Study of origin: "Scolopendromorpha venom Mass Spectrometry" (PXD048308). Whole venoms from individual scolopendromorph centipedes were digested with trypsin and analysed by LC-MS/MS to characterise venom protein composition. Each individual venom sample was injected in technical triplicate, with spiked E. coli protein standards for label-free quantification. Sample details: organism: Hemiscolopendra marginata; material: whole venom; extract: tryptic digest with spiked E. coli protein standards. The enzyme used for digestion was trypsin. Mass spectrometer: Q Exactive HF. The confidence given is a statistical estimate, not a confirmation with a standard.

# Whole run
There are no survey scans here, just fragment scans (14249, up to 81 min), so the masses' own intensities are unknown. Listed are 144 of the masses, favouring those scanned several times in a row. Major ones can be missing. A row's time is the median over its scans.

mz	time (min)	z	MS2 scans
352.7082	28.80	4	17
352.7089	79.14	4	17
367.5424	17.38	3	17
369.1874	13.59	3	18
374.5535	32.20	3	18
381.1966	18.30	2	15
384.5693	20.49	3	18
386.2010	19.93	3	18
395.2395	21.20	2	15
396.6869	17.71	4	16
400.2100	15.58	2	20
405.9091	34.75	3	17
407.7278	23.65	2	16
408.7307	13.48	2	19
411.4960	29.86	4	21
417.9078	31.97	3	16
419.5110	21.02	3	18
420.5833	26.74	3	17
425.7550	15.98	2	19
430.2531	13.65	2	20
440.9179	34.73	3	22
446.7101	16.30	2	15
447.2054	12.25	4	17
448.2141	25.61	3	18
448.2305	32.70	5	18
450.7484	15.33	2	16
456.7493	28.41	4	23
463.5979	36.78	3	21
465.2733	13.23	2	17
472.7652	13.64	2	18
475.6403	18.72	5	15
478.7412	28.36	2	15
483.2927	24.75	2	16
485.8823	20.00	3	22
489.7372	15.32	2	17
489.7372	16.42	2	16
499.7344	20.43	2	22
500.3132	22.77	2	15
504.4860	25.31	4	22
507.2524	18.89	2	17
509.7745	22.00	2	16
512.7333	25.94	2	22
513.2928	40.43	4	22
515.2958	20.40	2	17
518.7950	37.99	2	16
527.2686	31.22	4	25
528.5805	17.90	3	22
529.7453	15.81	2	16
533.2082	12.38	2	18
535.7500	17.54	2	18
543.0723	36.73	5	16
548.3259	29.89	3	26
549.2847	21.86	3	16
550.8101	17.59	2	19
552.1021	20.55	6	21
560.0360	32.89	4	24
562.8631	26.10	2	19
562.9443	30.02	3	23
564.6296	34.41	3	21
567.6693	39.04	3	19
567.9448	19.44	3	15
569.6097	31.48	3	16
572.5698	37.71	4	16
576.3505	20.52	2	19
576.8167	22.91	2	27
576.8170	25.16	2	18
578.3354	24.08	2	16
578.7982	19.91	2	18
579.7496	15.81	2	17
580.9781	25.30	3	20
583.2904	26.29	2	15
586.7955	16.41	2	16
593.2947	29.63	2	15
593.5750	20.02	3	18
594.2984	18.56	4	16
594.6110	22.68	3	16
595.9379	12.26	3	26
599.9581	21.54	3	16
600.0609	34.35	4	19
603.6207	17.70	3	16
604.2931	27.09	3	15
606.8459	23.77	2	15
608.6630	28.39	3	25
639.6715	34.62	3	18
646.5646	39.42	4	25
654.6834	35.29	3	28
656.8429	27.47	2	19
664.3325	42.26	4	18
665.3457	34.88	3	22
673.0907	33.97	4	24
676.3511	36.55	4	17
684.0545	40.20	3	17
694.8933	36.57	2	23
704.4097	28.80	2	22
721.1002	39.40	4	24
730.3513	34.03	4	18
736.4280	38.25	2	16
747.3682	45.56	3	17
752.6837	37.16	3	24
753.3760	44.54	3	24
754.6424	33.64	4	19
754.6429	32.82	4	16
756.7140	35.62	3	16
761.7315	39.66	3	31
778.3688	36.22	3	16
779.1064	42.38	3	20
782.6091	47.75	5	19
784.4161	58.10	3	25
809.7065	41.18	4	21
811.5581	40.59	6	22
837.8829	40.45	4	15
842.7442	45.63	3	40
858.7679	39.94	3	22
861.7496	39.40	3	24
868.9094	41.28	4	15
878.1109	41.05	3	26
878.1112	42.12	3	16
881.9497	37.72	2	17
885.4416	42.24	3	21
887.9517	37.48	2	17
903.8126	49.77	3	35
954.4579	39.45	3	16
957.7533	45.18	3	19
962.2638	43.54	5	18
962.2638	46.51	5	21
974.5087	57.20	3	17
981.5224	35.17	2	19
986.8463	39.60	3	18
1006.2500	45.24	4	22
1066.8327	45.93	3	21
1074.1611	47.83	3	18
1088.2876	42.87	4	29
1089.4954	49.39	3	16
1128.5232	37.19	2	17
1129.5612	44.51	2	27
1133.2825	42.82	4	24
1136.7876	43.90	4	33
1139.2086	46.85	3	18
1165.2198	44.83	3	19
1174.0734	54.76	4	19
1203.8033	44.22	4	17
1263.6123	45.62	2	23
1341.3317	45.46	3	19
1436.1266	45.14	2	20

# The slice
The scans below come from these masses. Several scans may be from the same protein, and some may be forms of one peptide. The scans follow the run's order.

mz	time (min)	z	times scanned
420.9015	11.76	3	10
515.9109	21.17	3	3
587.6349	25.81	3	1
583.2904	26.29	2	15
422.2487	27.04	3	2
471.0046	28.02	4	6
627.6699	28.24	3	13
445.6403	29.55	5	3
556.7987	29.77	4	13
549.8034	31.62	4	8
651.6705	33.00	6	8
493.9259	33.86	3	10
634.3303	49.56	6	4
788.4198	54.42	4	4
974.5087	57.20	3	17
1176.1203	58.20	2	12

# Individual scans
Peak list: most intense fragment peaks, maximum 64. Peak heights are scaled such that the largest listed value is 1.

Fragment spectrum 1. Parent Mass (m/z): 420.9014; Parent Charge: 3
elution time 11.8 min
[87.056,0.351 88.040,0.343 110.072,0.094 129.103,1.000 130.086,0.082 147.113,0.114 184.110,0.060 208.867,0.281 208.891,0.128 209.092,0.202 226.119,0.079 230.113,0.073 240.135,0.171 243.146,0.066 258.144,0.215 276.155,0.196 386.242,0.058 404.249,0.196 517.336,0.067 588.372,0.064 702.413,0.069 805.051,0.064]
Candidates:
#1 NKQTSNAIKEK	firm, 99%
Source protein: Venom protein (A0A646QF75, Hemiscolopendra marginata)
Fragment ions: y1 = 147.113; y2 = 276.155; y3 = 404.249; y4 = 517.336; y5 = 588.372; y6 = 702.413; b2 = 243.146; y1-H2O = 129.103; y1-NH3 = 130.086; y2-H2O = 258.144; y3-H2O = 386.242; b2-NH3 = 226.119; a1 = 87.056

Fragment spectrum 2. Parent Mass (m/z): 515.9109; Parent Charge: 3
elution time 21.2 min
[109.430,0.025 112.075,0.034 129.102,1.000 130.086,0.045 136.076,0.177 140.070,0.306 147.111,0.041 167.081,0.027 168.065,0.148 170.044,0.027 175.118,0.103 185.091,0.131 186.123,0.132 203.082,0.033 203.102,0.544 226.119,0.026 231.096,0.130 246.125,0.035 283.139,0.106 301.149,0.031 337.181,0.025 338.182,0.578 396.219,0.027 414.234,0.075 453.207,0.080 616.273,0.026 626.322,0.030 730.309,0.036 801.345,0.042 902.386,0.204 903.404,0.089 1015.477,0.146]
Candidates:
#1 TEDGKLTANYDYR	firm, 99%
Source protein: Scol-GGT (A0A646QER6, Hemiscolopendra marginata)
Fragment ions: y1 = 175.118; y2 = 338.182; y3 = 453.207; y4 = 616.273; y5 = 730.309; y6 = 801.345; y7 = 902.386; y8 = 1015.477; b2 = 231.096; b6-H2O = 626.322; a2 = 203.102; internal-GK = 186.123; internal-DGK = 301.149; internal-DGKL = 414.234; Imm-Y = 136.076

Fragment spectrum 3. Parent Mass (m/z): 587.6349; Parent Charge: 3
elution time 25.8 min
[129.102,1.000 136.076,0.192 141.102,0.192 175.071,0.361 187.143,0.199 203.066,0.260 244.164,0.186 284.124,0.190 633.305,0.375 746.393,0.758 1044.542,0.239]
Candidates:
#1 DSVADTKNAILTYH[Carbamidomethyl]R	speculative, 35%
Source protein: Scol-GGT (A0A646QER6, Hemiscolopendra marginata), if the peptide is right
Fragment ions: y4 = 633.305; y5 = 746.393; y8 = 1044.542; b2 = 203.066; b3-H2O = 284.124; a2 = 175.071; Imm-Y = 136.076

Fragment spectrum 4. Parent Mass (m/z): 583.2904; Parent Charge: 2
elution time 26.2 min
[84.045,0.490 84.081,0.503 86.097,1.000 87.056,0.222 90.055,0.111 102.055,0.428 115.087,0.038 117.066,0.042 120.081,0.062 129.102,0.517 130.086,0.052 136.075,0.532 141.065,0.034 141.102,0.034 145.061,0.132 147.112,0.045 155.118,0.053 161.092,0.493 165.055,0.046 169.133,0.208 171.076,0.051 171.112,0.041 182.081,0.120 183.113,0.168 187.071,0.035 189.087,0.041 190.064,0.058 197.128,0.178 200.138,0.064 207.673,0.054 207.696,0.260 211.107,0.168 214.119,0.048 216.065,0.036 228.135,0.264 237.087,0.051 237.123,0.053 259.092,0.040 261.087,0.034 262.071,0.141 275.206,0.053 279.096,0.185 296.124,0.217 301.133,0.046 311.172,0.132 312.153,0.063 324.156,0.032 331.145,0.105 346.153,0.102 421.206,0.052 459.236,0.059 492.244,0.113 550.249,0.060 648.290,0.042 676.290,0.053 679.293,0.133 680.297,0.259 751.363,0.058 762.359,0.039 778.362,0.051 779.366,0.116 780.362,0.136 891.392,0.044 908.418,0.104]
Candidates: unidentified

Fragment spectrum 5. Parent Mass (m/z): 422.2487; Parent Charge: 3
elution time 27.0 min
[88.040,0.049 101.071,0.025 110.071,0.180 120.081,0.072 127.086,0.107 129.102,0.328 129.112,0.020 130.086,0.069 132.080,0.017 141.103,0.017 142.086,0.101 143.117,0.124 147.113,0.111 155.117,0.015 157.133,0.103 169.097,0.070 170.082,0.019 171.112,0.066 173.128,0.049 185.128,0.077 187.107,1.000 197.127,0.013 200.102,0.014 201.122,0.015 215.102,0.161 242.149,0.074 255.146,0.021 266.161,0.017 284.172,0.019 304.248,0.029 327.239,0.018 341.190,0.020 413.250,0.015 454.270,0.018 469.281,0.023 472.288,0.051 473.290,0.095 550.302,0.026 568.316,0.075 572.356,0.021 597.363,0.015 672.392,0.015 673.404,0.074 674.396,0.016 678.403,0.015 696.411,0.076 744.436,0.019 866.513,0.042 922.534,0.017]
Candidates:
#1 DVLAGLKNIGHK	firm, 99%
Source protein: Scol-GGT (A0A646QER6, Hemiscolopendra marginata)
Fragment ions: y1 = 147.113; y2 = 284.172; y3 = 341.190; y4 = 454.270; y5 = 568.316; y6 = 696.411; y8 = 866.513; y9++ = 469.281; b2 = 215.102; y1-H2O = 129.102; y1-NH3 = 130.086; y2-H2O = 266.161; a1 = 88.040; a2 = 187.107; internal-GL-CO = 143.117; internal-LA-CO = 157.133; internal-GL = 171.112; internal-LA = 185.128; internal-LAG = 242.149; internal-GLKN = 413.250; Imm-H = 110.071

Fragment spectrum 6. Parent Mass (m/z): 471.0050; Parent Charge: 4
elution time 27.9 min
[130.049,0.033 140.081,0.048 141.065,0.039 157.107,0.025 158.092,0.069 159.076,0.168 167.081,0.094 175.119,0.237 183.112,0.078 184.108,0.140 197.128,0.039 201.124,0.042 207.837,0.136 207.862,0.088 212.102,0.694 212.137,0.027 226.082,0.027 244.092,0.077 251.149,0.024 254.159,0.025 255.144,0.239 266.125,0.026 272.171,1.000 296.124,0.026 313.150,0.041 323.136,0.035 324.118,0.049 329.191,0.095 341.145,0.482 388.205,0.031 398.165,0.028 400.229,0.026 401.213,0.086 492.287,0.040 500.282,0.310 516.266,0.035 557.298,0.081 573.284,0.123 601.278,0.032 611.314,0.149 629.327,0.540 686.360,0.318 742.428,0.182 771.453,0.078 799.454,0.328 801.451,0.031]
Candidates:
#1 LHH[Carbamidomethyl]QLIPNEIEVEPR	tentative, 40%
#2 [Carbamidomethyl]-LHHQLIPNEIEVEPR	speculative, 15%
#3 LH[Carbamidomethyl]HQLIPNEIEVEPR	speculative, 5%
The site of the modification is ambiguous.
Source protein: Scol-GGT (A0A646QER6, Hemiscolopendra marginata), if the peptide is right
Fragment ions (best match): y1 = 175.119; y2 = 272.171; y3 = 401.213; y4 = 500.282; y5 = 629.327; b2 = 251.149; b4 = 573.284; b6 = 799.454; b6++ = 400.229; y1-H2O = 157.107; y1-NH3 = 158.092; y2-H2O = 254.159; y2-NH3 = 255.144; y5-H2O = 611.314; internal-PN-CO = 184.108; internal-PN = 212.102; internal-NE-H2O = 226.082; internal-NE = 244.092; internal-PNE-H2O = 323.136; internal-PNE = 341.145

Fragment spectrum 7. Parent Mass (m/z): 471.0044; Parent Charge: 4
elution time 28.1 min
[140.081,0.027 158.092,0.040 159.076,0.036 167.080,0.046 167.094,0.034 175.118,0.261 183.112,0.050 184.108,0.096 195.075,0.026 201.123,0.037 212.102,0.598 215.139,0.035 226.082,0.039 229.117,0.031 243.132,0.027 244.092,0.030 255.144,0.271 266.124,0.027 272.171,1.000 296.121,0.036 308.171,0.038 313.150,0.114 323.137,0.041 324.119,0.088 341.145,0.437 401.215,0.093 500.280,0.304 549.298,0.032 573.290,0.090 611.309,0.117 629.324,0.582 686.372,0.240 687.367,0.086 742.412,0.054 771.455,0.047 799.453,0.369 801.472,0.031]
Candidates:
#1 [Carbamidomethyl]-LHHQLIPNEIEVEPR	tentative, 50%
#2 LH[Carbamidomethyl]HQLIPNEIEVEPR	speculative, 25%
The site of the modification is ambiguous.
Source protein: Scol-GGT (A0A646QER6, Hemiscolopendra marginata), if the peptide is right
Fragment ions (best match): y1 = 175.118; y2 = 272.171; y3 = 401.215; y4 = 500.280; y5 = 629.324; y6 = 742.412; b2 = 308.171; b4 = 573.290; b5 = 686.372; b6 = 799.453; y1-NH3 = 158.092; y2-NH3 = 255.144; y5-H2O = 611.309; internal-PN-CO = 184.108; internal-EV-CO = 201.123; internal-PN = 212.102; internal-EI-CO = 215.139; internal-NE-H2O = 226.082; internal-EV = 229.117; internal-EI = 243.132; internal-NE = 244.092; internal-HQ = 266.124; internal-PNE-H2O = 323.137; internal-PNE = 341.145

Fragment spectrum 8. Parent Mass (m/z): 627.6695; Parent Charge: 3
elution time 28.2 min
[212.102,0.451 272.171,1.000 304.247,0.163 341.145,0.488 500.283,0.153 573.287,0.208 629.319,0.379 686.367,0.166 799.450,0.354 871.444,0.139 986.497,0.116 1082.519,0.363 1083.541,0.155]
Candidates:
#1 LHH[Carbamidomethyl]QLIPNEIEVEPR	speculative, 25%
#2 LH[Carbamidomethyl]HQLIPNEIEVEPR	speculative, 25%
#3 [Carbamidomethyl]-LHHQLIPNEIEVEPR	speculative, 20%
The site of the modification is ambiguous.
Source protein: Scol-GGT (A0A646QER6, Hemiscolopendra marginata), if the peptide is right
Fragment ions (best match): y2 = 272.171; y4 = 500.283; y5 = 629.319; y7 = 871.444; b4 = 573.287; b5 = 686.367; b6 = 799.450; internal-PN = 212.102; internal-PNE = 341.145

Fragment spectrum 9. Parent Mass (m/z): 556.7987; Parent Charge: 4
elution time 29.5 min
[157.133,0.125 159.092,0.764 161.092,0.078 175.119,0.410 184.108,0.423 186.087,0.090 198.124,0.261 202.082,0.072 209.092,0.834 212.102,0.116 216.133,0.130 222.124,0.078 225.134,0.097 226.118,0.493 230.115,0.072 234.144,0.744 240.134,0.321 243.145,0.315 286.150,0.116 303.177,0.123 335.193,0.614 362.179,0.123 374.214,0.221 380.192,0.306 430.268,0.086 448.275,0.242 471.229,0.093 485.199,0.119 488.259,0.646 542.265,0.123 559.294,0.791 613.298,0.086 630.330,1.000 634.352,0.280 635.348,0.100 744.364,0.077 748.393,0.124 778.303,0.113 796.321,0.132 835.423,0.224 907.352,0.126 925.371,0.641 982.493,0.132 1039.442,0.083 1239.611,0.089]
Candidates:
#1 NKQTSNAIKEKFSNWLTSK	firm, 99%
Source protein: Venom protein (A0A646QF75, Hemiscolopendra marginata)
Fragment ions: y2 = 234.144; y3 = 335.193; y4 = 448.275; y5 = 634.352; y6 = 748.393; y7 = 835.423; y8 = 982.493; b2 = 243.145; b5 = 559.294; b7 = 744.364; y2-H2O = 216.133; y3-H2O++ = 159.092; y4-H2O = 430.268; b2-H2O = 225.134; b2-NH3 = 226.118; b5-NH3 = 542.265; internal-NA = 186.087; internal-SN = 202.082; internal-QT-H2O = 212.102; internal-QT = 230.115
Probable second peptide in the scan: ELHWDDEIAANAQR, 3+, precursor 556.60. Ions: y1 = 175.119; y2 = 303.177; y3 = 374.214; b3 = 380.192; y4 = 488.259; y6 = 630.330; b6 = 796.321; b7 = 925.371

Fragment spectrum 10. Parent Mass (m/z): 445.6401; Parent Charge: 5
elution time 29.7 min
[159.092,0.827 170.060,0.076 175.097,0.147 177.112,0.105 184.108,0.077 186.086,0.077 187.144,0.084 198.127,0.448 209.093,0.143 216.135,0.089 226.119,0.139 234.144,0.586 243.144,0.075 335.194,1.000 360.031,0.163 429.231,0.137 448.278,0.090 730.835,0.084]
The same neutral mass as scan 9, in a different charge state and at about the same time. Recurring here: scan 9's b2, y2, y3 and y4.
Candidates:
#1 NKQTSNAIKEKFSNWLTSK	good, 90%
Source protein: Venom protein (A0A646QF75, Hemiscolopendra marginata)
Fragment ions: y2 = 234.144; y3 = 335.194; y4 = 448.278; b2 = 243.144; b8++ = 429.231; y2-H2O = 216.135; y3-H2O++ = 159.092; b2-NH3 = 226.119

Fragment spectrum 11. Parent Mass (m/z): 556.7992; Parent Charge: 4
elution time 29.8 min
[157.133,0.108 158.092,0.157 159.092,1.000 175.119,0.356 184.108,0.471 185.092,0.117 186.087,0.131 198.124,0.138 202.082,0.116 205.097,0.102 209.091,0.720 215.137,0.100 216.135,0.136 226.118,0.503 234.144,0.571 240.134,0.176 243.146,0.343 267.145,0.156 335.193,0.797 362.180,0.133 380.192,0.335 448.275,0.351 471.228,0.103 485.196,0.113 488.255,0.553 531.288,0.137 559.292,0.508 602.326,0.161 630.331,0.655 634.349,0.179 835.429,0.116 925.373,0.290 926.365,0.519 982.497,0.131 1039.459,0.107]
The same precursor as scan 9 and at about the same time. The peaks in common include that scan's b2, y2, y3, y4, y5, y7 and y8.
Candidates:
#1 NKQTSNAIKEKFSNWLTSK	good, 90%
Source protein: Venom protein (A0A646QF75, Hemiscolopendra marginata)
Fragment ions: y2 = 234.144; y3 = 335.193; y4 = 448.275; y5 = 634.349; y7 = 835.429; y8 = 982.497; b2 = 243.146; y2-H2O = 216.135; y3-H2O++ = 159.092; b2-NH3 = 226.118; internal-NA-CO = 158.092; internal-NA = 186.087; internal-SN = 202.082; internal-LT = 215.137
Probable second peptide in the scan: ELHWDDEIAANAQR, 3+, precursor 556.60. Ions: y1 = 175.119; b3 = 380.192; y4 = 488.255; y5 = 559.292; y6 = 630.331; b7 = 925.373

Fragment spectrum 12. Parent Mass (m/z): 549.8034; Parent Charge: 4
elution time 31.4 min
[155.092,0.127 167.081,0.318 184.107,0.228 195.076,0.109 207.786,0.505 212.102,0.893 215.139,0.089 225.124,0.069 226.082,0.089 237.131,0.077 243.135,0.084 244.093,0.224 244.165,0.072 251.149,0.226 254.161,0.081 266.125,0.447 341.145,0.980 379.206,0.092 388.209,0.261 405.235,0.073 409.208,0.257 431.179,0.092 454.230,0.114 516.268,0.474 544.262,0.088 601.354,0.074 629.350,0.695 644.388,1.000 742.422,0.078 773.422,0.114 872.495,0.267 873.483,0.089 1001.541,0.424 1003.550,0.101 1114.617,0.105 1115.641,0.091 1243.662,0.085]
Candidates:
#1 LHHQLIPNEIEVEPRFPK	firm, 99%
Source protein: Scol-GGT (A0A646QER6, Hemiscolopendra marginata)
Fragment ions: y2 = 244.165; y5 = 644.388; y6 = 773.422; y7 = 872.495; y8 = 1001.541; y9 = 1114.617; y10 = 1243.662; b2 = 251.149; b3 = 388.209; b4 = 516.268; b5 = 629.350; b6 = 742.422; a5 = 601.354; internal-PN-CO = 184.107; internal-PN = 212.102; internal-EI-CO = 215.139; internal-EI-H2O = 225.124; internal-NE-H2O = 226.082; internal-EI = 243.135; internal-NE = 244.093; internal-PR = 254.161; internal-HQ = 266.125; internal-PNE = 341.145; internal-HQL = 379.206; internal-IPNE = 454.230

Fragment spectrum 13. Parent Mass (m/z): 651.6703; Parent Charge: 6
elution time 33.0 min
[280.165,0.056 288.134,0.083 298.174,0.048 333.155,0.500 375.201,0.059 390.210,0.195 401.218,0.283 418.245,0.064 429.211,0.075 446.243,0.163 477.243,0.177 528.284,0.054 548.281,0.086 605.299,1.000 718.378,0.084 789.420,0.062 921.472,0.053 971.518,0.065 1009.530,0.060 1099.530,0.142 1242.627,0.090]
Candidates:
#1 ANFIRPGKRPQSSTC[Carbamidomethyl]PSIFVNEKGDVVMAIGASGGTR	tentative, 60%
Source protein: Scol-GGT (A0A646QER6, Hemiscolopendra marginata), if the peptide is right
Fragment ions: y4 = 390.210; y5 = 477.243; y6 = 548.281; y7 = 605.299; y8 = 718.378; y9 = 789.420; b3 = 333.155; b4 = 446.243; b4-NH3 = 429.211; a4 = 418.245; internal-PSI-H2O = 280.165; internal-PSI = 298.174; internal-NFI = 375.201

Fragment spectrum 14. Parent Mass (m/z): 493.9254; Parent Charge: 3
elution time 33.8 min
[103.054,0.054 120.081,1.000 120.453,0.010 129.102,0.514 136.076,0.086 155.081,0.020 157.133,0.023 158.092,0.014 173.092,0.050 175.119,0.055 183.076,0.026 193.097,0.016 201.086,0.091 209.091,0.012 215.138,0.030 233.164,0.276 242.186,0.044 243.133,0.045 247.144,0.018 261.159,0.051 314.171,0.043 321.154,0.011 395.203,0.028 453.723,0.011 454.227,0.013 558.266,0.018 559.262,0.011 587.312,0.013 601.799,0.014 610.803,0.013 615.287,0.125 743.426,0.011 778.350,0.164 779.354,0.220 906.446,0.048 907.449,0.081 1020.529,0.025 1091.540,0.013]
Candidates:
#1 FLEALKYGYGYR	firm, 99%
Source protein: Scol-GGT (A0A646QER6, Hemiscolopendra marginata)
Fragment ions: y1 = 175.119; y3 = 395.203; y4 = 558.266; y5 = 615.287; y6 = 778.350; y7 = 906.446; y7++ = 453.723; b2 = 261.159; y1-NH3 = 158.092; y2-NH3 = 321.154; y10-NH3++ = 601.799; a2 = 233.164; internal-EA-CO = 173.092; internal-EA-H2O = 183.076; internal-EA = 201.086; internal-LE-CO = 215.138; internal-LK = 242.186; internal-LE = 243.133; internal-LEA = 314.171; Imm-F = 120.081; Imm-Y = 136.076

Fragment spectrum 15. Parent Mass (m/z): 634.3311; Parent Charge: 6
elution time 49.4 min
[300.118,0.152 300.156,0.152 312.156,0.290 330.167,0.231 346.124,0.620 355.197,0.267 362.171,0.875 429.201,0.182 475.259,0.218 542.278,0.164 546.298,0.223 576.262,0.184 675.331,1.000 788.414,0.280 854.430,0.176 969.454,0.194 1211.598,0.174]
Candidates:
#1 FVDLAEIISELTSEEVISQTKEKIEDDKTHEPK	good, 90%
Source protein: Scol-GGT (A0A646QER6, Hemiscolopendra marginata)
Fragment ions: y7 = 854.430; y8 = 969.454; y10 = 1211.598; b3 = 362.171; b4 = 475.259; b5 = 546.298; b6 = 675.331; b7 = 788.414; y3-H2O = 355.197; internal-DLA = 300.156; internal-ISE-H2O = 312.156; internal-ISE = 330.167; internal-SEE = 346.124

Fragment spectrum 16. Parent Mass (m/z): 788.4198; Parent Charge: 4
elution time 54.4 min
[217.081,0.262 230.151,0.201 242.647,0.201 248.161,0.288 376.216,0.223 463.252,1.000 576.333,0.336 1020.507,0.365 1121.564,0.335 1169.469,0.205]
Candidates:
#1 TKLGDERFVDLAEIISELTSEEVISQTK	good, 90%
Source protein: Scol-GGT (A0A646QER6, Hemiscolopendra marginata)
Fragment ions: y2 = 248.161; y3 = 376.216; y4 = 463.252; y5 = 576.333; y9 = 1020.507; y10 = 1121.564; b2 = 230.151; internal-SE = 217.081

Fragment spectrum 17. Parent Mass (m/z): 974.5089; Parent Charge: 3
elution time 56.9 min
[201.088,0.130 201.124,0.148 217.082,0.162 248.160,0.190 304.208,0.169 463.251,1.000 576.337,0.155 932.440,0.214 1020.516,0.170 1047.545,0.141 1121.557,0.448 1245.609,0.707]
Relative to scan 16, this peptide measures about 229.15 Da lighter. Recurring here: that scan's y2, y4, y5, y9 and y10.
Candidates:
#1 LGDERFVDLAEIISELTSEEVISQTK	good, 90%
Source protein: Scol-GGT (A0A646QER6, Hemiscolopendra marginata)
Fragment ions: y2 = 248.160; y4 = 463.251; y5 = 576.337; y9 = 1020.516; y10 = 1121.557; b8 = 932.440; b11 = 1245.609; internal-AE = 201.088; internal-IS = 201.124; internal-SE = 217.082

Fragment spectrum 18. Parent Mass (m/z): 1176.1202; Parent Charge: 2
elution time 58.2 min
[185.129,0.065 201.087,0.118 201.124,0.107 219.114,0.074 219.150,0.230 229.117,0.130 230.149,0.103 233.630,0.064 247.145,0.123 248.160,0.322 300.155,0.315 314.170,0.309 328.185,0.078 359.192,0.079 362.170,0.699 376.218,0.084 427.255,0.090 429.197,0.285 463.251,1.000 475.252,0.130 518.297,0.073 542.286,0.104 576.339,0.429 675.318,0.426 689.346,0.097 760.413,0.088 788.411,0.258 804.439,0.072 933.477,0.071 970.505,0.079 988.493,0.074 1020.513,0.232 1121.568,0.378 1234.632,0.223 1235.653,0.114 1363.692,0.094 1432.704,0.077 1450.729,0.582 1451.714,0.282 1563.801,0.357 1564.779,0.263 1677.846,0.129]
Against scan 17, the neutral mass is about 570.28 Da lighter. The peaks in common include scan 17's y2, y4, y5, y9 and y10. Moved by the same mass: scan 17's b8 to 362.170 (b3 here).
Candidates:
#1 FVDLAEIISELTSEEVISQTK	firm, 99%
Source protein: Scol-GGT (A0A646QER6, Hemiscolopendra marginata)
Fragment ions: y2 = 248.160; y3 = 376.218; y4 = 463.251; y5 = 576.339; y7 = 804.439; y8 = 933.477; y9 = 1020.513; y10 = 1121.568; y11 = 1234.632; y12 = 1363.692; y13 = 1450.729; y14 = 1563.801; b2 = 247.145; b3 = 362.170; b4 = 475.252; b7 = 788.411; y2-H2O = 230.149; y3-NH3 = 359.192; y13-H2O = 1432.704; b9-H2O = 970.505; a2 = 219.150; internal-LA = 185.129; internal-AE = 201.087; internal-IS = 201.124; internal-DL = 229.117; internal-DLA = 300.155; internal-LAE = 314.170; internal-VDL = 328.185; internal-LAEI = 427.255; internal-DLAE = 429.197

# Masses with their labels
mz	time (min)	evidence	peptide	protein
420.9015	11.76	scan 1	NKQTSNAIKEK	Venom protein (A0A646QF75)
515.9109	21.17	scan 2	TEDGKLTANYDYR	Scol-GGT (A0A646QER6)
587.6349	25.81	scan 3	DSVADTKNAILTYH[Carbamidomethyl]R (only a guess)	Scol-GGT (A0A646QER6), if the peptide is right
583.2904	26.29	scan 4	no label	-
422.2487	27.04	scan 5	DVLAGLKNIGHK	Scol-GGT (A0A646QER6)
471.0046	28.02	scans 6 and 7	[Carbamidomethyl]-LHHQLIPNEIEVEPR (only a guess)	Scol-GGT (A0A646QER6), if the peptide is right
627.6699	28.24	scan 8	LHH[Carbamidomethyl]QLIPNEIEVEPR (only a guess)	Scol-GGT (A0A646QER6), if the peptide is right
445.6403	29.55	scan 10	NKQTSNAIKEKFSNWLTSK	Venom protein (A0A646QF75)
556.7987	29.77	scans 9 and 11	NKQTSNAIKEKFSNWLTSK	Venom protein (A0A646QF75)
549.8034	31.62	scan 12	LHHQLIPNEIEVEPRFPK	Scol-GGT (A0A646QER6)
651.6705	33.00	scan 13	ANFIRPGKRPQSSTC[Carbamidomethyl]PSIFVNEKGDVVMAIGASGGTR (uncertain)	Scol-GGT (A0A646QER6), if the peptide is right
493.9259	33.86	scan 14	FLEALKYGYGYR	Scol-GGT (A0A646QER6)
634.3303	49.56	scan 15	FVDLAEIISELTSEEVISQTKEKIEDDKTHEPK	Scol-GGT (A0A646QER6)
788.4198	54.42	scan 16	TKLGDERFVDLAEIISELTSEEVISQTK	Scol-GGT (A0A646QER6)
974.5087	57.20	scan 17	LGDERFVDLAEIISELTSEEVISQTK	Scol-GGT (A0A646QER6)
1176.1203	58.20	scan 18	FVDLAEIISELTSEEVISQTK	Scol-GGT (A0A646QER6)

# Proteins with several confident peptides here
- Scans 1, 9, 10 and 11: 2 peptides of Venom protein (A0A646QF75, Hemiscolopendra marginata). These scans cover residues 138-156 of its 171 residues.
- Scans 2, 5, 12, 14, 15, 16, 17 and 18: 8 peptides of Scol-GGT (A0A646QER6, Hemiscolopendra marginata). These scans cover residues 319-370, 506-535 and 552-564 of its 573 residues. Scans 3, 6, 7, 8 and 13 may belong here too.